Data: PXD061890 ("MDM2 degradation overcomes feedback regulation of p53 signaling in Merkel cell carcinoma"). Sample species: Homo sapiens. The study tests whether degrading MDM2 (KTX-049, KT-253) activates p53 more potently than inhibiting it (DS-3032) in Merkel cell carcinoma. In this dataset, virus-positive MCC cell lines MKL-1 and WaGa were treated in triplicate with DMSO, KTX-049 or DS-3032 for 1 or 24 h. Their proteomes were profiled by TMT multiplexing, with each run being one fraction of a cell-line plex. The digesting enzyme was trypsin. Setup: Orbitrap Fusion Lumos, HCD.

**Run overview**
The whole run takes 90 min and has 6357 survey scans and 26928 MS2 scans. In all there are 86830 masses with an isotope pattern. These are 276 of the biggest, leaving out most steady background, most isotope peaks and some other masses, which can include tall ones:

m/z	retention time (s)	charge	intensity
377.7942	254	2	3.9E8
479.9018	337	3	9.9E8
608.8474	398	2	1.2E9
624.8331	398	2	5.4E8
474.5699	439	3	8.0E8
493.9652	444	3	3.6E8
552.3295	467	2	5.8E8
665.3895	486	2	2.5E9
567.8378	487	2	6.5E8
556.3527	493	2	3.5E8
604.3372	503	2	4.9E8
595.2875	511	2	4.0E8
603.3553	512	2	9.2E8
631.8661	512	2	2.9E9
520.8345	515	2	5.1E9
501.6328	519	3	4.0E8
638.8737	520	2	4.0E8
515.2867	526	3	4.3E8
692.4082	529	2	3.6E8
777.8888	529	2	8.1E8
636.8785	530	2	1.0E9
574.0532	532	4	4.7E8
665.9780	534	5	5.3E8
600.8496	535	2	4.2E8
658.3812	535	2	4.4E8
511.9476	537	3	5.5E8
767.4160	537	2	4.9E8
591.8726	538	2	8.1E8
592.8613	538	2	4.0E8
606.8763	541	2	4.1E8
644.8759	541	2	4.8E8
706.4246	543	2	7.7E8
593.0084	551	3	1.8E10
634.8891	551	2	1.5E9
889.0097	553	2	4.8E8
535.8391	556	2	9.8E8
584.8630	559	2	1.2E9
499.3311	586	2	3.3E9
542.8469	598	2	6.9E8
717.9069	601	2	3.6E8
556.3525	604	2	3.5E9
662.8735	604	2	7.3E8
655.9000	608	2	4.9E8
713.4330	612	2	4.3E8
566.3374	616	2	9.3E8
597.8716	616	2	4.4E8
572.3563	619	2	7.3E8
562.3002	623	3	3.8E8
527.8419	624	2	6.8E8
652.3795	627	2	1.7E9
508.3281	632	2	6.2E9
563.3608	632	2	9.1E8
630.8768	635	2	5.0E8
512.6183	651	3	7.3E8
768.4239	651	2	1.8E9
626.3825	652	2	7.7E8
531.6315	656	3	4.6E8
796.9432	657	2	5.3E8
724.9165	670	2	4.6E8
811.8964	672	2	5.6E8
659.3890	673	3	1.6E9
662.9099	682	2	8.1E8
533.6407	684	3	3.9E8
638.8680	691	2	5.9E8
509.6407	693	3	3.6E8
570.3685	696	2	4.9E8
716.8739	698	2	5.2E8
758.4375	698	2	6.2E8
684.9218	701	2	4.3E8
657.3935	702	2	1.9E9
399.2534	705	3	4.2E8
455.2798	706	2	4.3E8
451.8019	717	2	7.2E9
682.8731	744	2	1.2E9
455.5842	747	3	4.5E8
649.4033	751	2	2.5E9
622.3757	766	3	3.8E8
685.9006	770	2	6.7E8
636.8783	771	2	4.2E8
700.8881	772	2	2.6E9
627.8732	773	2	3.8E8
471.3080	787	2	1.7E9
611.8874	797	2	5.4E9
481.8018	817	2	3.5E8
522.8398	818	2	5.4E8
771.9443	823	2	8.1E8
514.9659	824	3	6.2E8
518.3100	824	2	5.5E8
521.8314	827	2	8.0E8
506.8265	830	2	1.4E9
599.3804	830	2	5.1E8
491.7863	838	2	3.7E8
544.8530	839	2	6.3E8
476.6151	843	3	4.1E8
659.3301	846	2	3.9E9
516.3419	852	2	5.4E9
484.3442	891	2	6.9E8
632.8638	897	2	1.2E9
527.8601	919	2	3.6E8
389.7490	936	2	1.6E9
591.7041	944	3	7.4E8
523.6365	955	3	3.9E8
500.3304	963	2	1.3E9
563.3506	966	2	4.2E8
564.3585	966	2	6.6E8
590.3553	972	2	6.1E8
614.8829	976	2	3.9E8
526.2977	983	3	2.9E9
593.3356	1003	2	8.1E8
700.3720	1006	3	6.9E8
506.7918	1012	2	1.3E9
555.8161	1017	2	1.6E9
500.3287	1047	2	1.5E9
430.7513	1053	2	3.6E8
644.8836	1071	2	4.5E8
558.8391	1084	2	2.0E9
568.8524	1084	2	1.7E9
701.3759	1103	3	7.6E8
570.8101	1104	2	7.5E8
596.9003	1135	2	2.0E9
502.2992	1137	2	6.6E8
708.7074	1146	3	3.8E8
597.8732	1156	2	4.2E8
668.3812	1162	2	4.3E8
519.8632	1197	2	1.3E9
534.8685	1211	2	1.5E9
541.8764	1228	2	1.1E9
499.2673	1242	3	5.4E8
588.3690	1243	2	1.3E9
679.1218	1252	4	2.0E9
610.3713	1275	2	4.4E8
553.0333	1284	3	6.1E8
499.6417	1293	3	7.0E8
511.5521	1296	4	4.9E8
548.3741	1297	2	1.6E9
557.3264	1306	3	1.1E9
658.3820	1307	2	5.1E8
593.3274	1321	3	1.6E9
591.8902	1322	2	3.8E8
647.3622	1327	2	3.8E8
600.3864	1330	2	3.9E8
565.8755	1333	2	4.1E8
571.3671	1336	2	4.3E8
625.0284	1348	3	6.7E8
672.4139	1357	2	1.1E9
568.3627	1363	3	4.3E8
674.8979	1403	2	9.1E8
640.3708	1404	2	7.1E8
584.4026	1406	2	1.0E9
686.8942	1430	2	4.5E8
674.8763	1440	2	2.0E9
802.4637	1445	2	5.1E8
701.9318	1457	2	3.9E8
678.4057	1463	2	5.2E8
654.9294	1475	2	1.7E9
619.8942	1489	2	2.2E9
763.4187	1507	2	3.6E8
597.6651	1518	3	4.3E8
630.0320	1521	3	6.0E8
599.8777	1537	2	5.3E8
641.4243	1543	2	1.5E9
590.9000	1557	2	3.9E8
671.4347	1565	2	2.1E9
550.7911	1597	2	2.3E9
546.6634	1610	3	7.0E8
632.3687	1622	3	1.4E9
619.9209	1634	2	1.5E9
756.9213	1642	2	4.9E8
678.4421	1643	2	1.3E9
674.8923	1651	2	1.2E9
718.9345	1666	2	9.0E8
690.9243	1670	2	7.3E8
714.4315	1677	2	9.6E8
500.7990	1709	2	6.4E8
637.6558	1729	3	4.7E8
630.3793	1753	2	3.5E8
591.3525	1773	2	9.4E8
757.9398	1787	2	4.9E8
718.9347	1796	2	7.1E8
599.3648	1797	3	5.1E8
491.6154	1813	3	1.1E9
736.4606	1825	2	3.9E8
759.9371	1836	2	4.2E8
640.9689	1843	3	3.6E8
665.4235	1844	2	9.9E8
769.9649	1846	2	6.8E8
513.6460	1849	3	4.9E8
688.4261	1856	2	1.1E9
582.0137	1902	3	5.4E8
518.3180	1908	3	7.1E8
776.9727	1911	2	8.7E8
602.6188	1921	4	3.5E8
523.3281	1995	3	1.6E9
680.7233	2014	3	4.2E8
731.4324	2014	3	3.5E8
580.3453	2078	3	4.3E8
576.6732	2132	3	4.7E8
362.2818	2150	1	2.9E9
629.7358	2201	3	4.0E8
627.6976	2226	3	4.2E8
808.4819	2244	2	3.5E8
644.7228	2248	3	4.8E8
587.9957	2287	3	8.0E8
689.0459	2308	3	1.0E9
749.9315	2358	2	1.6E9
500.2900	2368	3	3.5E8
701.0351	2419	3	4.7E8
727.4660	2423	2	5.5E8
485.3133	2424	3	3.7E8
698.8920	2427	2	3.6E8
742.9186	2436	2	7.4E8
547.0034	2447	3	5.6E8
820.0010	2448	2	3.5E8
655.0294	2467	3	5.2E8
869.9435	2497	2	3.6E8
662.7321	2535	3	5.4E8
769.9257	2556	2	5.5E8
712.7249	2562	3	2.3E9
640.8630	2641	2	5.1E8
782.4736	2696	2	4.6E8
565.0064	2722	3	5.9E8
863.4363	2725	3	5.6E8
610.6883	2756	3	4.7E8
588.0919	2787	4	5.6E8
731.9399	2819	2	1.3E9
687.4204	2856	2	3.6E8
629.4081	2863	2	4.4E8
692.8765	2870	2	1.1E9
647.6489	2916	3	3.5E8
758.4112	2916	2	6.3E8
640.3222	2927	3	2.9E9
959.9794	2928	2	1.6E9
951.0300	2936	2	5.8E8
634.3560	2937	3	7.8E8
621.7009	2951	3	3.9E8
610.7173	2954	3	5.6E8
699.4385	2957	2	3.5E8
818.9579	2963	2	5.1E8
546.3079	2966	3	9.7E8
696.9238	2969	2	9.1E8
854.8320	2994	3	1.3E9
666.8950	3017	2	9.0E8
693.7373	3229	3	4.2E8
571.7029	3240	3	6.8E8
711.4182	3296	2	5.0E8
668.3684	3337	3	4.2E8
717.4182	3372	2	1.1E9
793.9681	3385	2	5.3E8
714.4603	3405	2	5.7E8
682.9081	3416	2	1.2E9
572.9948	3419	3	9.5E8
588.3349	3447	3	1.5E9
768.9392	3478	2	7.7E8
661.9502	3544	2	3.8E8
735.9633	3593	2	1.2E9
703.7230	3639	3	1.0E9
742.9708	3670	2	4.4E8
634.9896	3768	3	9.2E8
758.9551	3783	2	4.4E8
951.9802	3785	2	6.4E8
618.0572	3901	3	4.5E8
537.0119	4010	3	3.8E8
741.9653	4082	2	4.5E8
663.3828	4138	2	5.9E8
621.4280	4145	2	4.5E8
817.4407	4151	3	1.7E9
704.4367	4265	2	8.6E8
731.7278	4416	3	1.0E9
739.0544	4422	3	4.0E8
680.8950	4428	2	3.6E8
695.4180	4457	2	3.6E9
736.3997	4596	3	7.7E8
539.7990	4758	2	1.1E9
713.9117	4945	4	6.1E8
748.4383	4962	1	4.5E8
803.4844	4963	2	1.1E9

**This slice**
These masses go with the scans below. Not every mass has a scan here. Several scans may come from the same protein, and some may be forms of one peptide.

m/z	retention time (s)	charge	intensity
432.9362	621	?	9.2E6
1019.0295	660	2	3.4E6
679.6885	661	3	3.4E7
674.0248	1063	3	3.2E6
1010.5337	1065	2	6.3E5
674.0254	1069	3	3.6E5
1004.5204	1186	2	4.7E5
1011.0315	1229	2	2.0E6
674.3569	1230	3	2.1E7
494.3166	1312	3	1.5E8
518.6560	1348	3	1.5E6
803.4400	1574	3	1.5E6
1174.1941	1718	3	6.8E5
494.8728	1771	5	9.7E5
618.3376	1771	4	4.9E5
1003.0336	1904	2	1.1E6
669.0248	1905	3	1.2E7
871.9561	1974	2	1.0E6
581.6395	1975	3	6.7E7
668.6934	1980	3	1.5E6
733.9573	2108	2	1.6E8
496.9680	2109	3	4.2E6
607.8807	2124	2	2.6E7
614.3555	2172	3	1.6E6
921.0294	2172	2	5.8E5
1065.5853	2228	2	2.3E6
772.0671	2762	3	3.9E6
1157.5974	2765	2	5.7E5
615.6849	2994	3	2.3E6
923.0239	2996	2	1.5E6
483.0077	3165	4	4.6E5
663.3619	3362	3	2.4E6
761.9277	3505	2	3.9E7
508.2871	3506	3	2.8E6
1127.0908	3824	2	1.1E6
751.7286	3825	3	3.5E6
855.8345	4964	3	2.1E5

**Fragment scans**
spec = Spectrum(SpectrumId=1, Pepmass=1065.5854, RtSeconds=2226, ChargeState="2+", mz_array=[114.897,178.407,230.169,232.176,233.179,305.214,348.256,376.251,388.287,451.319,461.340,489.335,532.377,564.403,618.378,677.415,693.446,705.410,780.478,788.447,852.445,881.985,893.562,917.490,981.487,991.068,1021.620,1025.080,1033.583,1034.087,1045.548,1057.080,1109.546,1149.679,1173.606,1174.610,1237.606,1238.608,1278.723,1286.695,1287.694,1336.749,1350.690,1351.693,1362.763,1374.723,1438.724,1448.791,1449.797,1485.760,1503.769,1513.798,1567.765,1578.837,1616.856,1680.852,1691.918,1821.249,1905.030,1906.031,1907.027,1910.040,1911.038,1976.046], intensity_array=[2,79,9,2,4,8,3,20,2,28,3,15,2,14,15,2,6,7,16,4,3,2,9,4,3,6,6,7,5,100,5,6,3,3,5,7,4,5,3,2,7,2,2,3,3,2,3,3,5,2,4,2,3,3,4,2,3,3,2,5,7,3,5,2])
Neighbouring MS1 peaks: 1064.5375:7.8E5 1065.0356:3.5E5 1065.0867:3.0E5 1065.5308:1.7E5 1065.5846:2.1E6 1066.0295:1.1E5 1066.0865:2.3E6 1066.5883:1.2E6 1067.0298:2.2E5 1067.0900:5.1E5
Marked peaks: cleaved tag at 305.214, a1+ at 348.256, b1+ at 376.251, y1+ at 451.319, a2+ at 461.340, b2+ at 489.335, y2+ at 564.403, b3+ at 618.378, a4+ at 677.415, y3+ at 693.446, b4+ at 705.410, y4+ at 780.478, b5-CH4SO+ at 788.447, b5+ at 852.445, y5+ at 893.562, b6-CH4SO+ at 917.490, b6+ at 981.487, y6+ at 1021.620, precursor-CH4SO++ at 1033.583, b7-CH4SO+ at 1045.548, b7+ at 1109.546, y7+ at 1149.679, b8-CH4SO+ at 1173.606, b8-CH4SO+ isotope at 1174.610, b8+ at 1237.606, b8+ isotope at 1238.608, y8+ at 1278.723, b9-CH4SO+ at 1286.695, b9+ at 1350.690, b9+ isotope at 1351.693, y10-CH4SO+ at 1448.791, y10-CH4SO+ isotope at 1449.797
Match: (tmtpro)-AIESM(ox)EQQLSELK(tmtpro)
Confidence: near certain
Alternatives: nothing close
Protein: Nucleoprotein TPR (TPR, P12270)

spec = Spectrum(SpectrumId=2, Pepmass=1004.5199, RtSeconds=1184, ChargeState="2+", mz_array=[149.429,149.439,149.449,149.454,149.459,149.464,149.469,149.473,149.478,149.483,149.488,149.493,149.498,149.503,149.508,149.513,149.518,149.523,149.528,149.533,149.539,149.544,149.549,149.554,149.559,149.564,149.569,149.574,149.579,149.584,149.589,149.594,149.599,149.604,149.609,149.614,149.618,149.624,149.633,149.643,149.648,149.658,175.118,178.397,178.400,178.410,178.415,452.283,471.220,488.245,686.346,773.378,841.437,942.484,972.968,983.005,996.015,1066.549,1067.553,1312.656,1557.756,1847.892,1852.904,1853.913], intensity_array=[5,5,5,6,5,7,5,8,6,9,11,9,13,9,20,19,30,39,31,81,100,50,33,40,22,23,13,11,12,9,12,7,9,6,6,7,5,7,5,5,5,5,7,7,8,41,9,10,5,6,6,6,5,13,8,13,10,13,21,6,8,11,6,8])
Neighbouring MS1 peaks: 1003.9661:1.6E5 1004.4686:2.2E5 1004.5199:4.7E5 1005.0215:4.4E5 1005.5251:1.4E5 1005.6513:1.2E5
Marked peaks: y1+ at 175.118, b1+ at 452.283, y4-NH3+ at 471.220, y4+ at 488.245, y6+ at 686.346, y7+ at 773.378, b6+ at 841.437, b7+ at 942.484, y10+ at 1066.549
Match: (tmtpro)-FGSTGSTPPVSPTPSER
Confidence: very likely
Alternatives: nothing close
Protein: Myocardin-related transcription factor A (MRTFA, Q969V6)

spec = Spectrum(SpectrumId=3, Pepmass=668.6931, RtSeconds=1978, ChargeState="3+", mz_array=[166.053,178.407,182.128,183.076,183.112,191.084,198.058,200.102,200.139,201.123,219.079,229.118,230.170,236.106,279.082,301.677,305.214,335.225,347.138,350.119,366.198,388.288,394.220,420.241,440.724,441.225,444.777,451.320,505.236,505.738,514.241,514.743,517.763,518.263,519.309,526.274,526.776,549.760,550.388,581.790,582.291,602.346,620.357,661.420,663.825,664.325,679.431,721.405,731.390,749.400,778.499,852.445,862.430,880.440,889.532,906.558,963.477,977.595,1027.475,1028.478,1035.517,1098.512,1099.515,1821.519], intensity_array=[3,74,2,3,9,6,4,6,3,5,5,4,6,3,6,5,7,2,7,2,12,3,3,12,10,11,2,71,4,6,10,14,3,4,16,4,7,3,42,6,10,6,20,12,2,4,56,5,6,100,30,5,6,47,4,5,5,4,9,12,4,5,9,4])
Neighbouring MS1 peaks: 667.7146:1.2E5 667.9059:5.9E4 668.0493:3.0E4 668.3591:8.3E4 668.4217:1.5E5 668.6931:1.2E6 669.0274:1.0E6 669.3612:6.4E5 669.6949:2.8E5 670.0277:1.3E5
Marked peaks: internal-VT-H2O at 183.112, internal-M(ox)A-CO at 191.084, internal-AQ at 200.102, internal-VT at 201.123, internal-M(ox)A at 219.079, internal-VE at 229.118, internal-MM(ox) at 279.082, cleaved tag at 305.214, internal-M(ox)AQ at 347.138, internal-MM(ox)A at 350.119, b1+ at 420.241, y5-H2O++ at 444.777, y1+ at 451.320, b2+ at 519.309, y2+ at 550.388, b3-H2O+ at 602.346, b3+ at 620.357, y3-H2O+ at 661.420, y3+ at 679.431, a4+ at 721.405, b4-H2O+ at 731.390, b4+ at 749.400, y4+ at 778.499, a5+ at 852.445, b5-H2O+ at 862.430, b5+ at 880.440, y5-NH3+ at 889.532, y5+ at 906.558, b6-CH4SO+ at 963.477, y6+ at 977.595, b6+ at 1027.475, b7+ at 1098.512
Match: (tmtpro)-DVTEMM(ox)AQVEVK(tmtpro)
Confidence: near certain
Alternatives: nothing close
Protein: Laminin subunit beta-1 (LAMB1, P07942)

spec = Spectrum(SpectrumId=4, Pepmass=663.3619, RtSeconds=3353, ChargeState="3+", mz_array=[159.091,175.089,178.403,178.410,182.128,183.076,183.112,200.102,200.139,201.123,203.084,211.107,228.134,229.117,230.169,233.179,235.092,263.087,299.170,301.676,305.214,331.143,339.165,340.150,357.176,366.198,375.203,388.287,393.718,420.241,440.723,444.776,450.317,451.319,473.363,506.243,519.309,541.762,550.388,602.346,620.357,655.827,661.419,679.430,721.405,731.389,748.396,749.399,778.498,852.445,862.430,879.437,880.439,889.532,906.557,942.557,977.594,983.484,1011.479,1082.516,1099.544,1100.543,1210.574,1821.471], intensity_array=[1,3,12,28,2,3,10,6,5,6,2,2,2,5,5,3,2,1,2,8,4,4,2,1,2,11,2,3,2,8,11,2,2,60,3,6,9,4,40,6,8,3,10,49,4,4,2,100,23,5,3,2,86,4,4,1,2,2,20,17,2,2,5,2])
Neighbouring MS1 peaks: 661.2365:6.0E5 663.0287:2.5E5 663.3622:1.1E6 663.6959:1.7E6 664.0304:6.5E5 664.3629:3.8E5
Against scan 3, the neutral mass is about 15.99 Da lighter. The peaks in common include scan 3's b4+, b5+, y1+, y2+, y3+, y4+, y5+ and y6+. Shifted by that mass: that scan's b6+ to 1011.479, b7+ to 1082.516.
Marked peaks: internal-MA-CO at 175.089, internal-VT-H2O at 183.112, internal-AQ at 200.102, internal-QV-CO at 200.139, internal-VT at 201.123, internal-MA at 203.084, internal-VE-H2O at 211.107, internal-QV at 228.134, internal-VE at 229.117, internal-MM-CO at 235.092, internal-MM at 263.087, internal-AQV at 299.170, cleaved tag at 305.214, internal-MAQ at 331.143, internal-QVE-H2O at 339.165, internal-QVE at 357.176, b1+ at 420.241, y5-H2O++ at 444.776, y1+ at 451.319, b2+ at 519.309, y2+ at 550.388, b3-H2O+ at 602.346, b3+ at 620.357, y3-H2O+ at 661.419, y3+ at 679.430, a4+ at 721.405, b4-H2O+ at 731.389, b4+ at 749.399, y4+ at 778.498, a5+ at 852.445, b5-H2O+ at 862.430, b5+ at 880.439, y5-NH3+ at 889.532, y5+ at 906.557, y6+ at 977.594, a6+ at 983.484, b6+ at 1011.479, b7+ at 1082.516, b8+ at 1210.574
Match: (tmtpro)-DVTEMMAQVEVK(tmtpro)
Confidence: near certain
Alternatives: nothing close
Protein: Laminin subunit beta-1 (LAMB1, P07942)

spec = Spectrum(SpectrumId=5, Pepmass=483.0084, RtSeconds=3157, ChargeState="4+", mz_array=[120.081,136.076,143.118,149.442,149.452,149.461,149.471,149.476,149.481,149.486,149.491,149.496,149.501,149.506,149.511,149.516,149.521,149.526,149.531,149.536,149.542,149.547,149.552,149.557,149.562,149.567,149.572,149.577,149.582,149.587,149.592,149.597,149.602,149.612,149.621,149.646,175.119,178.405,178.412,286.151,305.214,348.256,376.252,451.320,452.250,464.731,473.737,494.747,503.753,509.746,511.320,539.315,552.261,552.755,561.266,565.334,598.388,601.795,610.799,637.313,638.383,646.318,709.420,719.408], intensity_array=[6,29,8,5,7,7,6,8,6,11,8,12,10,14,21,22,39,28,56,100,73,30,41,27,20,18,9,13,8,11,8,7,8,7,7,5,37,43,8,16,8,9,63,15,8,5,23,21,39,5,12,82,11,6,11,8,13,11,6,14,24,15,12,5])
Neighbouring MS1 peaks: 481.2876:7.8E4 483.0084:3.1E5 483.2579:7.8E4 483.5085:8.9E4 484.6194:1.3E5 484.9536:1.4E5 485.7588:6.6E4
Marked peaks: immonium Y at 136.076, y1+ at 175.119, y2-H2O+ at 286.151, cleaved tag at 305.214, a1+ at 348.256, b1+ at 376.252, a2+ at 511.320, b2+ at 539.315, y10-H2O++ at 552.261, y10-NH3++ at 552.755, y10++ at 561.266, y11-H2O++ at 601.795, y11++ at 610.799, y12-H2O++ at 637.313, b3+ at 638.383, y12++ at 646.318, b4+ at 709.420
Match: (tmtpro)-AYVAVDGIPQGVLER with a calcium ion in place of two protons (+37.947 Da); the site is not settled
Confidence: toss-up
Alternatives: nothing close
Protein: Beta-galactosidase (GLB1, P16278), if the peptide is right

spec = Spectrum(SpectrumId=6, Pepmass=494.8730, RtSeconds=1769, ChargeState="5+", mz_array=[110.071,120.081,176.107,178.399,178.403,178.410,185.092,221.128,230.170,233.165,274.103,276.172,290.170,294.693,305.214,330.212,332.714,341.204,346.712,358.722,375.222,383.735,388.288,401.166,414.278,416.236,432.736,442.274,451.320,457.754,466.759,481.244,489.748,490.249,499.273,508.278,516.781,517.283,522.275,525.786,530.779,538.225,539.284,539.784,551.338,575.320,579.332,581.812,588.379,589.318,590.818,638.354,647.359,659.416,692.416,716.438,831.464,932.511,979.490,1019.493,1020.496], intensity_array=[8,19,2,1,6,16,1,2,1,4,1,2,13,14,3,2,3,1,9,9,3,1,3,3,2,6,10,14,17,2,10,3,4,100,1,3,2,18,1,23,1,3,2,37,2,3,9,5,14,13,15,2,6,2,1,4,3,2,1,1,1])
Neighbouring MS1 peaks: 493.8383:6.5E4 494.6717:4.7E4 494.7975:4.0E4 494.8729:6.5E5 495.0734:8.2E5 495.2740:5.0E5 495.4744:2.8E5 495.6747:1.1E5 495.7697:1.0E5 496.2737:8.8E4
Marked peaks: immonium H at 110.071, immonium F at 120.081, internal-TDG at 274.103, b2++ at 290.170, y2++ at 294.693, cleaved tag at 305.214, y3++ at 330.212, b3++ at 346.712, y4++ at 358.722, b4++ at 375.222, internal-LGDD at 401.166, a1+ at 414.278, y5++ at 416.236, b5++ at 432.736, b1+ at 442.274, y1+ at 451.320, y6-H2O++ at 457.754, y6++ at 466.759, b6-H2O++ at 481.244, b6++ at 490.249, y7-H2O++ at 508.278, y7++ at 517.283, b7-H2O++ at 530.779, b7++ at 539.784, a2+ at 551.338, b2+ at 579.332, y8-H2O++ at 581.812, y2+ at 588.379, b8++ at 589.318, y8++ at 590.818, y9-H2O++ at 638.354, y9++ at 647.359, y3+ at 659.416, b3+ at 692.416, y4+ at 716.438, y5+ at 831.464, y6+ at 932.511, b6+ at 979.490
Match: (tmtpro)-HHLGDDVVLFTTDGAHK(tmtpro)
Confidence: near certain
Alternatives: nothing close
Protein: Beta-galactosidase (GLB1, P16278)

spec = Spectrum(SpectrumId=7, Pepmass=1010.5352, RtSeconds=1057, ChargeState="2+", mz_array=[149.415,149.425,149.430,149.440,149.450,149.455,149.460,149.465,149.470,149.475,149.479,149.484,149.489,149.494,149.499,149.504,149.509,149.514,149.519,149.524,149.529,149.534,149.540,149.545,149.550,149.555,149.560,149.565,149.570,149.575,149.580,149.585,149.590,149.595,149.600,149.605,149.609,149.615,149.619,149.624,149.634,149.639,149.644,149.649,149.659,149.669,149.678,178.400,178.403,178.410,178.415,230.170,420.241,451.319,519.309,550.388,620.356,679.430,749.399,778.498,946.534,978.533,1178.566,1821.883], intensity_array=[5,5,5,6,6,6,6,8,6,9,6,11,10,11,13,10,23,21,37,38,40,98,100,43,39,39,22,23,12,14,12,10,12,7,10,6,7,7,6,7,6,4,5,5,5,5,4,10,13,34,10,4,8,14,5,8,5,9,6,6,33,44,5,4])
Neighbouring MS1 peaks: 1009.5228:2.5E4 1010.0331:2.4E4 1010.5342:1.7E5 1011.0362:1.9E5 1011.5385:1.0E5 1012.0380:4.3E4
Relative to scan 3, this peptide measures about 16.00 Da heavier. The peaks in common include that scan's b1+, b2+, b3+, b4+, y1+, y2+, y3+ and y4+.
Marked peaks: b1+ at 420.241, y1+ at 451.319, b2+ at 519.309, y2+ at 550.388, b3+ at 620.356, y3+ at 679.430, b4+ at 749.399, y4+ at 778.498, precursor-CH4SO++ at 978.533, b8-CH4SO+ at 1178.566
Match: (tmtpro)-DVTEM(ox)M(ox)AQVEVK(tmtpro)
Confidence: very likely
Alternatives: nothing close
Protein: Laminin subunit beta-1 (LAMB1, P07942)

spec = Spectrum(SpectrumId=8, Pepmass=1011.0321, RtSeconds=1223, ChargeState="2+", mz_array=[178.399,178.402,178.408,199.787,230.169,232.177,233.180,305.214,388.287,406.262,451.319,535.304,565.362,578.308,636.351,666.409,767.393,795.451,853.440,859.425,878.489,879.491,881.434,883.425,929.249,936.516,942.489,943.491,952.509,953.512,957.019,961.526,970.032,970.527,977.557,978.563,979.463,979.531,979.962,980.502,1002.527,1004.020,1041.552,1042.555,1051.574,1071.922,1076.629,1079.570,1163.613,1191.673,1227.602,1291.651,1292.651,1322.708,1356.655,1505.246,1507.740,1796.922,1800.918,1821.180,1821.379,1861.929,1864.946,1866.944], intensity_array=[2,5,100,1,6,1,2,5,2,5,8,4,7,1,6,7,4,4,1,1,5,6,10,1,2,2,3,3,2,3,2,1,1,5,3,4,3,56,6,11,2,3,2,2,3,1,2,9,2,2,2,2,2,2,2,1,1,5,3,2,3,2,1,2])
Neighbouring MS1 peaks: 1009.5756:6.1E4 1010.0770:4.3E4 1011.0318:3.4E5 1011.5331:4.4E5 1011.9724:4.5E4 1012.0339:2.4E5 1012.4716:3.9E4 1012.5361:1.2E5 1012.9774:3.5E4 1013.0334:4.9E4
Marked peaks: cleaved tag at 305.214, b1+ at 406.262, y1+ at 451.319, b2+ at 535.304, y2+ at 565.362, b3+ at 636.351, y3+ at 666.409, b4+ at 767.393, y4+ at 795.451, a5+ at 853.440, y5-CH4SO+ at 878.489, y5-CH4SO+ isotope at 879.491, b5+ at 881.434, y5+ at 942.489, a6+ at 952.509, y6-CH4SO+ at 977.557, y6-CH4SO+ isotope at 978.563, b6+ at 980.502, y6+ at 1041.552, y6+ isotope at 1042.555, a7+ at 1051.574, y7-CH4SO+ at 1076.629, b7+ at 1079.570, b9-CH4SO+ at 1291.651, b9-CH4SO+ isotope at 1292.651
Match: (tmtpro)-TETMNVVM(ox)ETNK(tmtpro)
Confidence: near certain
Alternatives: nothing close
Protein: Nucleoprotein TPR (TPR, P12270)

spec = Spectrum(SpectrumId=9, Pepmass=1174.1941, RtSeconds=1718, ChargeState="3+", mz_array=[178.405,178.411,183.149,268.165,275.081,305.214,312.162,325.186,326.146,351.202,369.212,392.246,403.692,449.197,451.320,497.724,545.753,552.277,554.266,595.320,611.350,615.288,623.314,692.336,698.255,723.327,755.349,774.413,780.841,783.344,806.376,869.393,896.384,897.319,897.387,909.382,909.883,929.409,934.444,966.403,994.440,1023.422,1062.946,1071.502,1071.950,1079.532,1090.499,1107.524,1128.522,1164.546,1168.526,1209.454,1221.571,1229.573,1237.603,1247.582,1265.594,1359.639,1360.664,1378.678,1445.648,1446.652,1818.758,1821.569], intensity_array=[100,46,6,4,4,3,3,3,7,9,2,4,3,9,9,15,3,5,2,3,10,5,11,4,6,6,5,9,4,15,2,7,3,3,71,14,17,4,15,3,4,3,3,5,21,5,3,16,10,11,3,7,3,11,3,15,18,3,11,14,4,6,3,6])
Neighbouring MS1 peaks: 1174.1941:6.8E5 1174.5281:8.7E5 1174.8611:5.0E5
Marked peaks: internal-PLG at 268.165, internal-C(cam)N at 275.081, cleaved tag at 305.214, internal-NPL at 325.186, internal-PGGN at 326.146, internal-PLGT at 369.212, b1+ at 392.246, y1+ at 451.320, b2+ at 552.277, a3+ at 595.320, y2+ at 611.350, y7++ at 615.288, b3+ at 623.314, y9++ at 723.327, a4+ at 755.349, y3+ at 774.413, y10++ at 780.841, b4+ at 783.344, a5+ at 869.393, b5+ at 897.387, y12++ at 909.382, y12++ isotope at 909.883, y4+ at 934.444, y13++ at 966.403, b6+ at 994.440, y15++ at 1023.422, y16-H2O++ at 1062.946, y5+ at 1071.502, y16++ at 1071.950, a7+ at 1079.532, b7-NH3+ at 1090.499, b7+ at 1107.524, y6+ at 1128.522, b8+ at 1164.546, precursor-NH3+++ at 1168.526, y7+ at 1229.573, a9+ at 1237.603, b9-H2O+ at 1247.582, b9+ at 1265.594, b10-H2O+ at 1360.664, b10+ at 1378.678, y9+ at 1445.648, y9+ isotope at 1446.652
Match: (tmtpro)-SC(cam)AC(cam)NPLGTIPGGNPC(cam)DSETGHC(cam)YC(cam)K(tmtpro)
Confidence: near certain
Alternatives: nothing close
Protein: Laminin subunit beta-1 (LAMB1, P07942)

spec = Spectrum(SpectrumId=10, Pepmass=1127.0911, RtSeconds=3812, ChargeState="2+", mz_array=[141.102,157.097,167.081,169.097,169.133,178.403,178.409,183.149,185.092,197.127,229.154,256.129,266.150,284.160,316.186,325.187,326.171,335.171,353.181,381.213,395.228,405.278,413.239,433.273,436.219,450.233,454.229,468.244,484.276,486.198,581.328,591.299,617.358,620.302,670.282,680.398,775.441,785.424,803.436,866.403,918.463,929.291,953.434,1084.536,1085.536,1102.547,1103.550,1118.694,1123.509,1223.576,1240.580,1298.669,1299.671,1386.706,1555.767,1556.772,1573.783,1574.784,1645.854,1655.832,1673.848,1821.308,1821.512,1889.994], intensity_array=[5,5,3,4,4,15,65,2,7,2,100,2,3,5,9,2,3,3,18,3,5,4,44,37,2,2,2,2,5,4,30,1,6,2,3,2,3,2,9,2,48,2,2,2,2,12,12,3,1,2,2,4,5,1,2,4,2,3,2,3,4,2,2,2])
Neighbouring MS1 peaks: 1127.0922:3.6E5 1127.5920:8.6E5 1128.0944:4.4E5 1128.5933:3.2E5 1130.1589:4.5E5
Marked peaks: internal-PA-CO at 141.102, internal-PS-CO at 157.097, internal-PS-H2O at 167.081, internal-PA at 169.097, internal-PV-CO at 169.133, internal-PS at 185.092, internal-PV at 197.127, y2+ at 229.154, internal-APS at 256.129, internal-PAP at 266.150, internal-SPV at 284.160, y3+ at 316.186, internal-PAPS at 353.181, internal-PSPV at 381.213, y4-H2O+ at 395.228, a1+ at 405.278, y4+ at 413.239, b1+ at 433.273, internal-PAPSP at 450.233, internal-PSPVS at 468.244, y5+ at 484.276, internal-PSWD at 486.198, y6+ at 581.328, b3+ at 617.358, internal-PSWDPS at 670.282, y7+ at 680.398, a4+ at 775.441, b4-H2O+ at 785.424, b4+ at 803.436, b5+ at 918.463, b7-H2O+ at 1084.536, b7-H2O+ isotope at 1085.536, b7+ at 1102.547, b7+ isotope at 1103.550, b9+ at 1298.669, b9+ isotope at 1299.671, b12-H2O+ at 1555.767, b12+ at 1573.783, b12+ isotope at 1574.784, b13-NH3+ at 1655.832
Match: (tmtpro)-QPSWDPSPVSSTVPAPSPL
Confidence: near certain
Alternatives: nothing close
Protein: Reticulon-4 (RTN4, Q9NQC3)

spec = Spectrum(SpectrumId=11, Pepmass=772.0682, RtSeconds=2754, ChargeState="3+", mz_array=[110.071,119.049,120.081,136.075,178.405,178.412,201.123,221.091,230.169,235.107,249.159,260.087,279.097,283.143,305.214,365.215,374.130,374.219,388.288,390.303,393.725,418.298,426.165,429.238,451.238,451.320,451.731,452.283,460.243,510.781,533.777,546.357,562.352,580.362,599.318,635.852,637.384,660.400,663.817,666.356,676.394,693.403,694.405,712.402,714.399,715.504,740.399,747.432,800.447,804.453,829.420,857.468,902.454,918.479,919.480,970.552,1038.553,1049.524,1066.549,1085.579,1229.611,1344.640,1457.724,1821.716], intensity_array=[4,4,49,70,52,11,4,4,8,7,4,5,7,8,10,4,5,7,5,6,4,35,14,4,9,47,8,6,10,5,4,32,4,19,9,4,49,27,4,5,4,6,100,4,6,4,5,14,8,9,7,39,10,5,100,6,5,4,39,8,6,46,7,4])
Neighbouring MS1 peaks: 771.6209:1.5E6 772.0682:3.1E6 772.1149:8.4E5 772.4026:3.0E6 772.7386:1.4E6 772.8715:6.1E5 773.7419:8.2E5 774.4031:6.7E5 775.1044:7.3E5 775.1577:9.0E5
Marked peaks: immonium F at 120.081, immonium Y at 136.075, internal-YG at 221.091, internal-SGD at 260.087, internal-YD at 279.097, cleaved tag at 305.214, internal-NSGD at 374.130, a1+ at 390.303, b1+ at 418.298, internal-DFY at 426.165, y5++ at 429.238, y1+ at 451.320, b2+ at 546.357, y2-H2O+ at 562.352, y2+ at 580.362, y3+ at 637.384, b3+ at 660.400, y4-H2O+ at 676.394, y4+ at 694.405, b4+ at 747.432, b5+ at 804.453, y5+ at 857.468, b6-NH3+ at 902.454, b6+ at 919.480, y6+ at 970.552, a7+ at 1038.553, b7-NH3+ at 1049.524, b7+ at 1066.549, y7+ at 1085.579, b8+ at 1229.611, b9+ at 1344.640, b10+ at 1457.724
Match: (tmtpro)-IQNSGDFYDLYGGEK(tmtpro)
Confidence: near certain
Alternatives: nothing close
Protein: Tyrosine-protein phosphatase non-receptor type 6 (PTPN6, P29350)

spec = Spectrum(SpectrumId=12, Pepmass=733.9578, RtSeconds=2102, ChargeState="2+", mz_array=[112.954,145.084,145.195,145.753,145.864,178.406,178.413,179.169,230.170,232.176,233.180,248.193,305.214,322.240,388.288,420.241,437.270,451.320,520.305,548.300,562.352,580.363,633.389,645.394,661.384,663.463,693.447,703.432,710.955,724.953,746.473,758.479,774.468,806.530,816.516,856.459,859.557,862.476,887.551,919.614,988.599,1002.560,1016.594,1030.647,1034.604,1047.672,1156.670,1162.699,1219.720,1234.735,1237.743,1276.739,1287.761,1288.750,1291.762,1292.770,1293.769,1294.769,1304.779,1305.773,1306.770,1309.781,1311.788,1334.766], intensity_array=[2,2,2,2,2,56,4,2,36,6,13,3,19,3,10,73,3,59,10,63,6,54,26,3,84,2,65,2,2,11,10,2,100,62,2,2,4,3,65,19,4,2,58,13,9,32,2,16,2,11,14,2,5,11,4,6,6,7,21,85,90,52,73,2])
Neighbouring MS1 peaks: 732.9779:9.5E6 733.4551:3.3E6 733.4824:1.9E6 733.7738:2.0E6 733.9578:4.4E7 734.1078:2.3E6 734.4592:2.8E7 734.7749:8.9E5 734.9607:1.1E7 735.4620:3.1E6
Marked peaks: cleaved tag at 305.214, b1+ at 420.241, y1+ at 451.320, a2+ at 520.305, b2+ at 548.300, y2-H2O+ at 562.352, y2+ at 580.363, a3+ at 633.389, b3+ at 661.384, y3+ at 693.447, precursor-H2O++ at 724.953, a4+ at 746.473, b4+ at 774.468, y4+ at 806.530, a5+ at 859.557, b5+ at 887.551, y5+ at 919.614, a6+ at 988.599, b6+ at 1016.594, y6-NH3+ at 1030.647, y6+ at 1047.672
Match: (tmtpro)-DQLLLEK(tmtpro)
Confidence: likely
Alternatives: (tmtpro)-DQILLEK(tmtpro) - long shot
These differ only by I and L, which have the same mass.
Protein: Nucleoprotein TPR (TPR, P12270) (or a close relative)

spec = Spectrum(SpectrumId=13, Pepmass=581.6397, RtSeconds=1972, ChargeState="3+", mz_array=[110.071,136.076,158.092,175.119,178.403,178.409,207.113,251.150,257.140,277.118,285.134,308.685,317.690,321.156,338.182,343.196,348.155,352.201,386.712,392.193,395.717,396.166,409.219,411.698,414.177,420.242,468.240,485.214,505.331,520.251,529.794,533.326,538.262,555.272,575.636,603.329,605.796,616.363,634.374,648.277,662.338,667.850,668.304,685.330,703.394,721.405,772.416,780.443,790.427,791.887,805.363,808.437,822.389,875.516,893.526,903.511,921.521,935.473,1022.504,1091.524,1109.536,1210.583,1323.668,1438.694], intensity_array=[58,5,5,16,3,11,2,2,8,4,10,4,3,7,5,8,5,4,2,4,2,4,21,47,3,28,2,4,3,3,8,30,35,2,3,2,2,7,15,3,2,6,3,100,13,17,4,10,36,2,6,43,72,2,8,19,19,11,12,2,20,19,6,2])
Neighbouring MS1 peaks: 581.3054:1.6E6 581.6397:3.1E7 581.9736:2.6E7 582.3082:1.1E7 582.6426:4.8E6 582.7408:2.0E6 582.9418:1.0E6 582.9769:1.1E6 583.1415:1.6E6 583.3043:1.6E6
Marked peaks: immonium H at 110.071, immonium Y at 136.076, y1-NH3+ at 158.092, y1+ at 175.119, internal-IH at 251.150, internal-HF-CO at 257.140, internal-FE at 277.118, internal-HF at 285.134, y2-NH3+ at 321.156, y2+ at 338.182, internal-FEA at 348.155, y3-NH3+ at 392.193, internal-HFE-H2O at 396.166, y3+ at 409.219, y6++ at 411.698, internal-HFE at 414.177, b1+ at 420.242, y7++ at 468.240, internal-HFEA at 485.214, a2+ at 505.331, y4-H2O+ at 520.251, b7++ at 529.794, b2+ at 533.326, y4+ at 538.262, y9++ at 555.272, precursor-H2O+++ at 575.636, b8++ at 603.329, y10++ at 605.796, b3-H2O+ at 616.363, b3+ at 634.374, y11++ at 662.338, b9++ at 667.850, y5-NH3+ at 668.304, y5+ at 685.330, b4-H2O+ at 703.394, b4+ at 721.405, a5+ at 780.443, b5-H2O+ at 790.427, y6-NH3+ at 805.363, b5+ at 808.437, y6+ at 822.389, a6+ at 893.526, b6-H2O+ at 903.511, b6+ at 921.521, y7+ at 935.473, y8+ at 1022.504, y9-H2O+ at 1091.524, y9+ at 1109.536, y10+ at 1210.583, y11+ at 1323.668
Match: (tmtpro)-DITSSIHFEAYR
Confidence: near certain
Alternatives: nothing close
Protein: Septin-9 (SEPTIN9, Q9UHD8)

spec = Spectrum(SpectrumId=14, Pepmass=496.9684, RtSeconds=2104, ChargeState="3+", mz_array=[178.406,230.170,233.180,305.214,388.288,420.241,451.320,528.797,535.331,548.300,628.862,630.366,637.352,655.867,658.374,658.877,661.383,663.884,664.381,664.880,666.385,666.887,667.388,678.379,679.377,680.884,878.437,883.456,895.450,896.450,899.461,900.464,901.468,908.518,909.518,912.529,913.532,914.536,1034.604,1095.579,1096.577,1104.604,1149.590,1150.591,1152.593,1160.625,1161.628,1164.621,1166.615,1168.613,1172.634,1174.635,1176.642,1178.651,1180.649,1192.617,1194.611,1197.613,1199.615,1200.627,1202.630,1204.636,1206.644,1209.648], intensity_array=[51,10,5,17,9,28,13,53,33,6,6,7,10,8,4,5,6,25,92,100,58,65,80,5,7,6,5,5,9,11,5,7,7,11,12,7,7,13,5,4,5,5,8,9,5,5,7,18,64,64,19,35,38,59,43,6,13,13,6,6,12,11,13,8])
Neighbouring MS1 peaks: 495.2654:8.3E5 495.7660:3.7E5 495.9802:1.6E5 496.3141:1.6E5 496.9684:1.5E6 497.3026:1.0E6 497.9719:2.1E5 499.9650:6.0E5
Marked peaks: none made
Match: no confident match

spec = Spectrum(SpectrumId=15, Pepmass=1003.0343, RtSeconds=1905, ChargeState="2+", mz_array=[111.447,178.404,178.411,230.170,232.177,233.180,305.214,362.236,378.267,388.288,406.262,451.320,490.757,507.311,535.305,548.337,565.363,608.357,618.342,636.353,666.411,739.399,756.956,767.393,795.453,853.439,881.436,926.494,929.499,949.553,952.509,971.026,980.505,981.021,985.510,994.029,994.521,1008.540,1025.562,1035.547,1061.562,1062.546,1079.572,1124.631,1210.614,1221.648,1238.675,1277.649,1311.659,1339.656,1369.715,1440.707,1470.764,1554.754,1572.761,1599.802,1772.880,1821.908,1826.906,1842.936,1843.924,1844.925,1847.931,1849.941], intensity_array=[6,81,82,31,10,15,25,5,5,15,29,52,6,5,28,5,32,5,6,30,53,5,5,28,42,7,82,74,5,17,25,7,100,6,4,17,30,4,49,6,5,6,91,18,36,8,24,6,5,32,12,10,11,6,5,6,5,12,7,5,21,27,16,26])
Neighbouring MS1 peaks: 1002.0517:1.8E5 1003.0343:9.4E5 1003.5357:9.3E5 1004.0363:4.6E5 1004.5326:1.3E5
Relative to scan 8, the neutral mass is about 16.00 Da lighter. Recurring here: scan 8's b4+, b5+, b6+, b7+, y1+, y2+, y3+ and y4+. Moved by the same mass: that scan's y5+ to 926.494, y6+ to 1025.562.
Marked peaks: cleaved tag at 305.214, a1+ at 378.267, b1+ at 406.262, y1+ at 451.320, a2+ at 507.311, b2+ at 535.305, y2-NH3+ at 548.337, y2+ at 565.363, a3+ at 608.357, b3-H2O+ at 618.342, b3+ at 636.353, y3+ at 666.411, a4+ at 739.399, b4+ at 767.393, y4+ at 795.453, a5+ at 853.439, b5+ at 881.436, y5+ at 926.494, a6+ at 952.509, b6+ at 980.505, precursor-H2O++ at 994.029, precursor-NH3++ at 994.521, y6-NH3+ at 1008.540, y6+ at 1025.562, b7-H2O+ at 1061.562, b7-NH3+ at 1062.546, b7+ at 1079.572, y7+ at 1124.631, b8+ at 1210.614, y8-NH3+ at 1221.648, y8+ at 1238.675, a9+ at 1311.659, b9+ at 1339.656, y9+ at 1369.715, b10+ at 1440.707, y10+ at 1470.764, b11+ at 1554.754, y11+ at 1599.802
Match: (tmtpro)-TETMNVVMETNK(tmtpro)
Confidence: near certain
Alternatives: nothing close
Protein: Nucleoprotein TPR (TPR, P12270)

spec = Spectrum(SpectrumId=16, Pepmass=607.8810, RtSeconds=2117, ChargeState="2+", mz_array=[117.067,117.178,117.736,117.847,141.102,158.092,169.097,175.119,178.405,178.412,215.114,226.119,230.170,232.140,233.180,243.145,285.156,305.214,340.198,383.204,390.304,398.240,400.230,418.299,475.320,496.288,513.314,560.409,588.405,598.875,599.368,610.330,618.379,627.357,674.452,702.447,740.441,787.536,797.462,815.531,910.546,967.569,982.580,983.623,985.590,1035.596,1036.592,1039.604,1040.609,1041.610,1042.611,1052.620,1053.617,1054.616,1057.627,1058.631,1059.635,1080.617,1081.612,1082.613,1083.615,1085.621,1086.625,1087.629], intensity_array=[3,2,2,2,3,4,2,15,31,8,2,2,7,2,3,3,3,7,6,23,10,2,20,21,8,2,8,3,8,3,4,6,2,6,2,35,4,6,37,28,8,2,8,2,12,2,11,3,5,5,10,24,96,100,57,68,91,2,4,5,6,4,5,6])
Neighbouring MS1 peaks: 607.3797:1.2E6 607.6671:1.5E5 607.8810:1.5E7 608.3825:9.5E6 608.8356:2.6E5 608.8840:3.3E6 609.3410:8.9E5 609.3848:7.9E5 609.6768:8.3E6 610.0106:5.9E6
Marked peaks: y1-NH3+ at 158.092, y1+ at 175.119, y2-NH3+ at 215.114, internal-PAG at 226.119, y2+ at 232.140, internal-GLN at 285.156, cleaved tag at 305.214, y4-NH3+ at 383.204, a1+ at 390.304, internal-GLNL at 398.240, y4+ at 400.230, b1+ at 418.299, b2+ at 475.320, y5-NH3+ at 496.288, y5+ at 513.314, a3+ at 560.409, b3+ at 588.405, precursor-H2O++ at 598.875, precursor-NH3++ at 599.368, y6-NH3+ at 610.330, y6+ at 627.357, a4+ at 674.452, b4+ at 702.447, y7+ at 740.441, a5+ at 787.536, y8+ at 797.462, b5+ at 815.531, b7+ at 983.623
Match: (tmtpro)-IGLNLPAGR
Confidence: very likely
Alternatives: (tmtpro)-LGLNLPAGR - long shot
These differ only by I and L, which have the same mass.
Protein: Transcription factor AP-2-alpha (TFAP2A, P05549) (or a close relative)

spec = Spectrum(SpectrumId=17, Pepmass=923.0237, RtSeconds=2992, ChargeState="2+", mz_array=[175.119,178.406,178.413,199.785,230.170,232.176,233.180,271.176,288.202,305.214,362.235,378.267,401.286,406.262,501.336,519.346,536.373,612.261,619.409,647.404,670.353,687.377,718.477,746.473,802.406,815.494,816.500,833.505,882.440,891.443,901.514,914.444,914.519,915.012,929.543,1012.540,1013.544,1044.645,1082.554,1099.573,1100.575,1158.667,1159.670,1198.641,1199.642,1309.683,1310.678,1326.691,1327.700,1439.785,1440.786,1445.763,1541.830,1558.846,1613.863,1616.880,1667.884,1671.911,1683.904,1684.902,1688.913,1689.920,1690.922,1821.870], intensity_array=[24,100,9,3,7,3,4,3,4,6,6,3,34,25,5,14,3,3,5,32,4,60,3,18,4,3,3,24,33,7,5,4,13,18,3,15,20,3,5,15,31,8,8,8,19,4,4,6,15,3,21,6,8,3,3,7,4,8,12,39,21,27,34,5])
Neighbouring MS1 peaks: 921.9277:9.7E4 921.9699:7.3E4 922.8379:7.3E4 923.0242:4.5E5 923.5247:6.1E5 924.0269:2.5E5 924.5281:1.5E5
Marked peaks: y1+ at 175.119, y2-NH3+ at 271.176, y2+ at 288.202, cleaved tag at 305.214, a1+ at 378.267, y3+ at 401.286, b1+ at 406.262, b2-H2O+ at 501.336, b2+ at 519.346, internal-PLDNGD at 612.261, a3+ at 619.409, b3+ at 647.404, y6-NH3+ at 670.353, y6+ at 687.377, a4+ at 718.477, b4+ at 746.473, y7+ at 802.406, b5-H2O+ at 815.494, b5+ at 833.505, y9+ at 1012.540, y10-NH3+ at 1082.554, y10+ at 1099.573, b8+ at 1158.667, b8+ isotope at 1159.670, y11+ at 1198.641, y12-NH3+ at 1309.683, y12-NH3+ isotope at 1310.678, y12+ at 1326.691, y13+ at 1439.785
Match: (tmtpro)-TLQVSPLDNGDLIR
Confidence: near certain
Alternatives: nothing close
Protein: Tyrosine-protein phosphatase non-receptor type 6 (PTPN6, P29350)

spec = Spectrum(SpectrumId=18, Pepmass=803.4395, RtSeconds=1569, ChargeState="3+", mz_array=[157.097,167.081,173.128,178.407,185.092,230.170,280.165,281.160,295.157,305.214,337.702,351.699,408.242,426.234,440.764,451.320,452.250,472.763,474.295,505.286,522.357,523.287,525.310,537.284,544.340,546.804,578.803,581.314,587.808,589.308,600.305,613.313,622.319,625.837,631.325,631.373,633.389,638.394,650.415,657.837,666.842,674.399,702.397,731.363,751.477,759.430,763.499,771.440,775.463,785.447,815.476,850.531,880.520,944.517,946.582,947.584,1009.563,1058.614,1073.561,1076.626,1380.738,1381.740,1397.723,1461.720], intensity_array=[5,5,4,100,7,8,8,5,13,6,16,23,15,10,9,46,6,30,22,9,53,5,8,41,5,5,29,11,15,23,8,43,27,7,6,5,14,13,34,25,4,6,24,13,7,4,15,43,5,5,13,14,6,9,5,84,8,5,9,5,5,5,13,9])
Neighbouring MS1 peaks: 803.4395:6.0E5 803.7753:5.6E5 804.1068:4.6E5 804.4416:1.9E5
Marked peaks: internal-PS-CO at 157.097, internal-PS-H2O at 167.081, internal-PS at 185.092, b2++ at 295.157, cleaved tag at 305.214, b3++ at 351.699, b4++ at 408.242, internal-PSLQ at 426.234, y1+ at 451.320, b1+ at 452.250, b5++ at 472.763, y6++ at 474.295, y2+ at 522.357, b2-CH4SO+ at 525.310, b6++ at 537.284, b7-H2O++ at 578.803, b7++ at 587.808, b2+ at 589.308, b8-H2O++ at 622.319, b8++ at 631.325, y3-NH3+ at 633.389, b3-CH4SO+ at 638.394, y3+ at 650.415, b9-H2O++ at 657.837, b9++ at 666.842, a3+ at 674.399, b3+ at 702.397, b10++ at 731.363, b4-CH4SO+ at 751.477, y4+ at 763.499, b4+ at 815.476, y5+ at 850.531, b5-CH4SO+ at 880.520, b5+ at 944.517, y6+ at 947.584, b6-CH4SO+ at 1009.563, y7-H2O+ at 1058.614, b6+ at 1073.561, y7+ at 1076.626, b10-CH4SO+ at 1397.723, b10+ at 1461.720
Match: (tmtpro)-M(ox)HILEETSAEPSLQAK(tmtpro)
Confidence: near certain
Alternatives: nothing close
Protein: Myocardin-related transcription factor A (MRTFA, Q969V6)

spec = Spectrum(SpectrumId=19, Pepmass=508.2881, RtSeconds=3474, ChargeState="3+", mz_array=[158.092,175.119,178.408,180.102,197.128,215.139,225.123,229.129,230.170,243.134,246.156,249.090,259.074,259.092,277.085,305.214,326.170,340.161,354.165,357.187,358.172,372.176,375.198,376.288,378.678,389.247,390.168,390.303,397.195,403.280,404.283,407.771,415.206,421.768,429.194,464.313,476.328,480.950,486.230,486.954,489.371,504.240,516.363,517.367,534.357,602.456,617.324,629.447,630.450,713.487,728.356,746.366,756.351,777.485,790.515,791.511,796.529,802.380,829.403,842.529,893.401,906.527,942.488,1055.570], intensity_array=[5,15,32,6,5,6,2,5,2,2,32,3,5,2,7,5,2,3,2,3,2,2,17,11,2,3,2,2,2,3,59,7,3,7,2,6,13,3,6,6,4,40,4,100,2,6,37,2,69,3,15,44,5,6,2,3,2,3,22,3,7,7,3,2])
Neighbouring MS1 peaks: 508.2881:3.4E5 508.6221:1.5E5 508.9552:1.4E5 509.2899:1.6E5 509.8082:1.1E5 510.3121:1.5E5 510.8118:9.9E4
Marked peaks: y1-NH3+ at 158.092, y1+ at 175.119, internal-EL-CO at 215.139, internal-EL-H2O at 225.123, y2-NH3+ at 229.129, internal-EL at 243.134, y2+ at 246.156, internal-M(ox)E-CO at 249.090, internal-M(ox)E-H2O at 259.074, internal-EE at 259.092, internal-M(ox)E at 277.085, cleaved tag at 305.214, internal-ELE-H2O at 354.165, y3-H2O+ at 357.187, y3-NH3+ at 358.172, internal-ELE at 372.176, y3+ at 375.198, a1+ at 376.288, internal-LM(ox)E at 390.168, b1+ at 404.283, y4-H2O+ at 486.230, precursor-CH4SO+++ at 486.954, a2+ at 489.371, y4+ at 504.240, b2+ at 517.367, a3+ at 602.456, y5+ at 617.324, b3+ at 630.450, b4-CH4SO+ at 713.487, y6-H2O+ at 728.356, y6+ at 746.366, b4+ at 777.485, y7-CH4SO+ at 829.403, b5-CH4SO+ at 842.529, y7+ at 893.401, b5+ at 906.527, y8-CH4SO+ at 942.488, y9-CH4SO+ at 1055.570
Match: (tmtpro)-VLLM(ox)ELEEAR
Confidence: near certain
Alternatives: nothing close
Protein: Nucleoprotein TPR (TPR, P12270)

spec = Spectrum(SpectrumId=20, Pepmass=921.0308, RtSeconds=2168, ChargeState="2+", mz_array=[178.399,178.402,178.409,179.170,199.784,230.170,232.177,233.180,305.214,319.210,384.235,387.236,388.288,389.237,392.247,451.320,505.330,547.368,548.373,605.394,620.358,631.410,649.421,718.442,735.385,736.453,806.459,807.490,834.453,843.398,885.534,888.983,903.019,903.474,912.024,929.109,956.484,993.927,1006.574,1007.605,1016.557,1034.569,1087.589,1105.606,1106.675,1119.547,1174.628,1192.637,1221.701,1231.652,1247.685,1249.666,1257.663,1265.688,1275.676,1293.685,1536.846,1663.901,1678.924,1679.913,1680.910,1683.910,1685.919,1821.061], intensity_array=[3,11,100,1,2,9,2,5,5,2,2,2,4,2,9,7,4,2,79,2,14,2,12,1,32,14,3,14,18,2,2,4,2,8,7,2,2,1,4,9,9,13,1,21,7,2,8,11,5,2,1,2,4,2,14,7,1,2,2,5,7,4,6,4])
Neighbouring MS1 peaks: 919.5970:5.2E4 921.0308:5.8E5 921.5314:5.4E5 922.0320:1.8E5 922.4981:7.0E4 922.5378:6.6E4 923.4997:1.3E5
Marked peaks: cleaved tag at 305.214, b1+ at 392.247, y1+ at 451.320, b2+ at 505.330, y2+ at 548.373, b3+ at 620.358, y3-H2O+ at 631.410, y3+ at 649.421, y4-H2O+ at 718.442, b4+ at 735.385, y4+ at 736.453, a5+ at 806.459, y5+ at 807.490, b5+ at 834.453, b6-H2O+ at 903.474, precursor-H2O++ at 912.024, a7+ at 1006.574, y7+ at 1007.605, b7-H2O+ at 1016.557, b7+ at 1034.569, b8-H2O+ at 1087.589, b8+ at 1105.606, y8+ at 1106.675, b9-H2O+ at 1174.628, b9+ at 1192.637, y9+ at 1221.701, a10+ at 1265.688, b10-H2O+ at 1275.676, b10+ at 1293.685
Match: (tmtpro)-SLDDVSLASTPK(tmtpro)
Confidence: near certain
Alternatives: nothing close
Protein: Nucleoprotein TPR (TPR, P12270)

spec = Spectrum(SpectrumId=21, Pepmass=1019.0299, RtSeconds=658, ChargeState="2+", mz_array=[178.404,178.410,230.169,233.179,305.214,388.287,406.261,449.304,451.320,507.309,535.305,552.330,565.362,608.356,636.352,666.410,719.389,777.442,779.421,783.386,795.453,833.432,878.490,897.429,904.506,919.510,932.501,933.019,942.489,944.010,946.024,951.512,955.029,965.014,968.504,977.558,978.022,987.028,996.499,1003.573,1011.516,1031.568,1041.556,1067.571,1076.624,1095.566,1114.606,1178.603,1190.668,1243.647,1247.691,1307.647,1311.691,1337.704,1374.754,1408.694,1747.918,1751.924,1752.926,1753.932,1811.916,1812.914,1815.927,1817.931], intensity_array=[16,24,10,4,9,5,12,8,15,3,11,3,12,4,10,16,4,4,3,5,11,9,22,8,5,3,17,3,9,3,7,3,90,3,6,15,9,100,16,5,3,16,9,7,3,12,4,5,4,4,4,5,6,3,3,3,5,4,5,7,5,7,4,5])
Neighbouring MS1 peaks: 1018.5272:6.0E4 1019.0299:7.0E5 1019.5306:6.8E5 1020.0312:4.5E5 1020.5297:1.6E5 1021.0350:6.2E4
Against scan 8, the neutral mass is about 16.00 Da heavier. Shared peaks include scan 8's b2+, b3+, y1+, y2+, y3+, y4+, y5+ and y6+. Moved by the same mass: that scan's b4+ to 783.386, b5+ to 897.429, b6+ to 996.499, b7+ to 1095.566.
Marked peaks: cleaved tag at 305.214, b1+ at 406.261, y1+ at 451.320, a2+ at 507.309, b2+ at 535.305, y2+ at 565.362, a3+ at 608.356, b3+ at 636.352, y3+ at 666.410, b4-CH4SO+ at 719.389, y4-H2O+ at 777.442, b4+ at 783.386, y4+ at 795.453, b5-CH4SO+ at 833.432, y5-CH4SO+ at 878.490, b5+ at 897.429, b6-CH4SO+ at 932.501, y5+ at 942.489, a6+ at 968.504, y6-CH4SO+ at 977.558, precursor-CH4SO++ at 987.028, b6+ at 996.499, b7-CH4SO+ at 1031.568, y6+ at 1041.556, a7+ at 1067.571, y7-CH4SO+ at 1076.624, b7+ at 1095.566, b8-CH4SO+ at 1178.603, y8-CH4SO+ at 1190.668, b9-CH4SO+ at 1307.647, y9-CH4SO+ at 1337.704, b10-CH4SO+ at 1408.694
Match: (tmtpro)-TETM(ox)NVVM(ox)ETNK(tmtpro)
Confidence: near certain
Alternatives: nothing close
Protein: Nucleoprotein TPR (TPR, P12270)

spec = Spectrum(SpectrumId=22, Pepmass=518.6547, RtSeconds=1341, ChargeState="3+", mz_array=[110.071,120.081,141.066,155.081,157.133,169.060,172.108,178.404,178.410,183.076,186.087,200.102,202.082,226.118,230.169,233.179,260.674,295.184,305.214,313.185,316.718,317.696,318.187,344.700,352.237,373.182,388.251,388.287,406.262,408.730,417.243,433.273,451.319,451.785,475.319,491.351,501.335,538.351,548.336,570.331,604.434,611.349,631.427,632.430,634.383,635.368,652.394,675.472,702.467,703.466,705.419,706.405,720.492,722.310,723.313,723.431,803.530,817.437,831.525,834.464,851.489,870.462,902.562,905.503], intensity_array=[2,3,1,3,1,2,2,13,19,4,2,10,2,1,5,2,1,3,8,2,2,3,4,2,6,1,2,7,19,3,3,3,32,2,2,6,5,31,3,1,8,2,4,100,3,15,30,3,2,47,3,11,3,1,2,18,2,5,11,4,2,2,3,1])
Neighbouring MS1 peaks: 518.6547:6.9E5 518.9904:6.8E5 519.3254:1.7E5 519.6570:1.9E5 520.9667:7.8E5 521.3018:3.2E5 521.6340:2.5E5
Marked peaks: internal-AQ-CO at 172.108, internal-AN at 186.087, internal-AQ at 200.102, internal-NS at 202.082, y2-H2O++ at 260.674, cleaved tag at 305.214, internal-LAQ at 313.185, y3-H2O++ at 317.696, y3-NH3++ at 318.187, b1+ at 406.262, y5-H2O++ at 417.243, y1+ at 451.319, a2+ at 491.351, b2-H2O+ at 501.335, y2+ at 538.351, a3+ at 604.434, b3+ at 632.430, y3-H2O+ at 634.383, y3-NH3+ at 635.368, y3+ at 652.394, a4+ at 675.472, b4+ at 703.466, y4-H2O+ at 705.419, y4-NH3+ at 706.405, y4+ at 723.431, a5+ at 803.530, b5+ at 831.525, y5-NH3+ at 834.464, y5+ at 851.489, b6+ at 902.562, y6-NH3+ at 905.503
Match: (tmtpro)-TLLAQANSK(tmtpro)
Confidence: near certain
Alternatives: nothing close
Protein: Laminin subunit beta-1 (LAMB1, P07942)

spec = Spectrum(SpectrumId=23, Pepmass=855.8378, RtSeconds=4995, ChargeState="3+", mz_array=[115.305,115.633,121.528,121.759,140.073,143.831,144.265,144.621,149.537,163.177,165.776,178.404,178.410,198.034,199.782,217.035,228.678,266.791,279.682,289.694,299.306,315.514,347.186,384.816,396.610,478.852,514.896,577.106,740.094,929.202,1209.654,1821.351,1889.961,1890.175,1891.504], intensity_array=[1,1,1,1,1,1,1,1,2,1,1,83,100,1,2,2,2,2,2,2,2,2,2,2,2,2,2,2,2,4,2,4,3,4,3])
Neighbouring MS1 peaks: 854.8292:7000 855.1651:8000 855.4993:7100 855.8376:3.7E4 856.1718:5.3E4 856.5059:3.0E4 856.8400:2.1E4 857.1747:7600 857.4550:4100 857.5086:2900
Marked peaks: none made
Match: no confident match

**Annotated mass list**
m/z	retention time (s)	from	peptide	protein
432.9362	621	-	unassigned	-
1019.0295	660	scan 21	(tmtpro)-TETM(ox)NVVM(ox)ETNK(tmtpro)	TPR
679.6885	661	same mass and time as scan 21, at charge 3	(tmtpro)-TETM(ox)NVVM(ox)ETNK(tmtpro)	TPR
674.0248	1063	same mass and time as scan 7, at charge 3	(tmtpro)-DVTEM(ox)M(ox)AQVEVK(tmtpro)	LAMB1
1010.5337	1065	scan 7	(tmtpro)-DVTEM(ox)M(ox)AQVEVK(tmtpro)	LAMB1
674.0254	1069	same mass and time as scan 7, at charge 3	(tmtpro)-DVTEM(ox)M(ox)AQVEVK(tmtpro)	LAMB1
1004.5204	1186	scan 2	(tmtpro)-FGSTGSTPPVSPTPSER	MRTFA
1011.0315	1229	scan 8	(tmtpro)-TETMNVVM(ox)ETNK(tmtpro)	TPR
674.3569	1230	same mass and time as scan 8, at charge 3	(tmtpro)-TETMNVVM(ox)ETNK(tmtpro)	TPR
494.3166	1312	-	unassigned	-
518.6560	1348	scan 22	(tmtpro)-TLLAQANSK(tmtpro)	LAMB1
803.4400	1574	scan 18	(tmtpro)-M(ox)HILEETSAEPSLQAK(tmtpro)	MRTFA
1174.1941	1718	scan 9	(tmtpro)-SC(cam)AC(cam)NPLGTIPGGNPC(cam)DSETGHC(cam)YC(cam)K(tmtpro)	LAMB1
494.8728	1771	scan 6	(tmtpro)-HHLGDDVVLFTTDGAHK(tmtpro)	GLB1
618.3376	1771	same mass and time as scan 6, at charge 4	(tmtpro)-HHLGDDVVLFTTDGAHK(tmtpro)	GLB1
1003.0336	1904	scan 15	(tmtpro)-TETMNVVMETNK(tmtpro)	TPR
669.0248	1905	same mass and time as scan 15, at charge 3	(tmtpro)-TETMNVVMETNK(tmtpro)	TPR
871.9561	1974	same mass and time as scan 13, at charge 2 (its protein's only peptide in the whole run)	(tmtpro)-DITSSIHFEAYR	SEPTIN9 (rests on one peptide)
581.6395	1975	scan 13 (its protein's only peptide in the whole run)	(tmtpro)-DITSSIHFEAYR	SEPTIN9 (rests on one peptide)
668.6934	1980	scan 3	(tmtpro)-DVTEMM(ox)AQVEVK(tmtpro)	LAMB1
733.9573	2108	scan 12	(tmtpro)-DQLLLEK(tmtpro) (I or L uncertain)	TPR (or a close relative)
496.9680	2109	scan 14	unassigned	-
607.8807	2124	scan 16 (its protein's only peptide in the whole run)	(tmtpro)-IGLNLPAGR	TFAP2A (or a close relative) (rests on one peptide)
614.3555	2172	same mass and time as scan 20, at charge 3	(tmtpro)-SLDDVSLASTPK(tmtpro)	TPR
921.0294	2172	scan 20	(tmtpro)-SLDDVSLASTPK(tmtpro)	TPR
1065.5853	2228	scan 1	(tmtpro)-AIESM(ox)EQQLSELK(tmtpro)	TPR
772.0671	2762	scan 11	(tmtpro)-IQNSGDFYDLYGGEK(tmtpro)	PTPN6
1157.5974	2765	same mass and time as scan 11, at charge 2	(tmtpro)-IQNSGDFYDLYGGEK(tmtpro)	PTPN6
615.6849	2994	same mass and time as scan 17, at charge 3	(tmtpro)-TLQVSPLDNGDLIR	PTPN6
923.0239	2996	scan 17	(tmtpro)-TLQVSPLDNGDLIR	PTPN6
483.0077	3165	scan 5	(tmtpro)-AYVAVDGIPQGVLER and a calcium ion in place of two protons (+37.947 Da), position not fixed by the fragments (only a guess)	GLB1, if the peptide is right
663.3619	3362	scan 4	(tmtpro)-DVTEMMAQVEVK(tmtpro)	LAMB1
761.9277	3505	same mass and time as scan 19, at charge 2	(tmtpro)-VLLM(ox)ELEEAR	TPR
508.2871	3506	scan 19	(tmtpro)-VLLM(ox)ELEEAR	TPR
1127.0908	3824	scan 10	(tmtpro)-QPSWDPSPVSSTVPAPSPL	RTN4
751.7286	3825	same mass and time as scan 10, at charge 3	(tmtpro)-QPSWDPSPVSSTVPAPSPL	RTN4
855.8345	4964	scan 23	unassigned	-

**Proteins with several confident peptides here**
- Scans 1, 8, 12, 15, 19, 20 and 21: 5 peptides of Nucleoprotein TPR (TPR, P12270). These scans cover residues 407-413, 502-511, 632-643, 1025-1037 and 1266-1277 of its 2363 residues. 1 of the peptides could also come from a close relative.
- Scans 2 and 18: 2 peptides of Myocardin-related transcription factor A (MRTFA, Q969V6). These scans cover residues 42-57 and 444-460 of its 931 residues.
- Scans 3, 4, 7, 9 and 22: 3 peptides of Laminin subunit beta-1 (LAMB1, P07942). These scans cover residues 457-482, 1259-1270 and 1728-1736 of its 1786 residues.
- Scans 11 and 17: 2 peptides of Tyrosine-protein phosphatase non-receptor type 6 (PTPN6, P29350). These scans cover residues 54-68 and 394-407 of its 595 residues.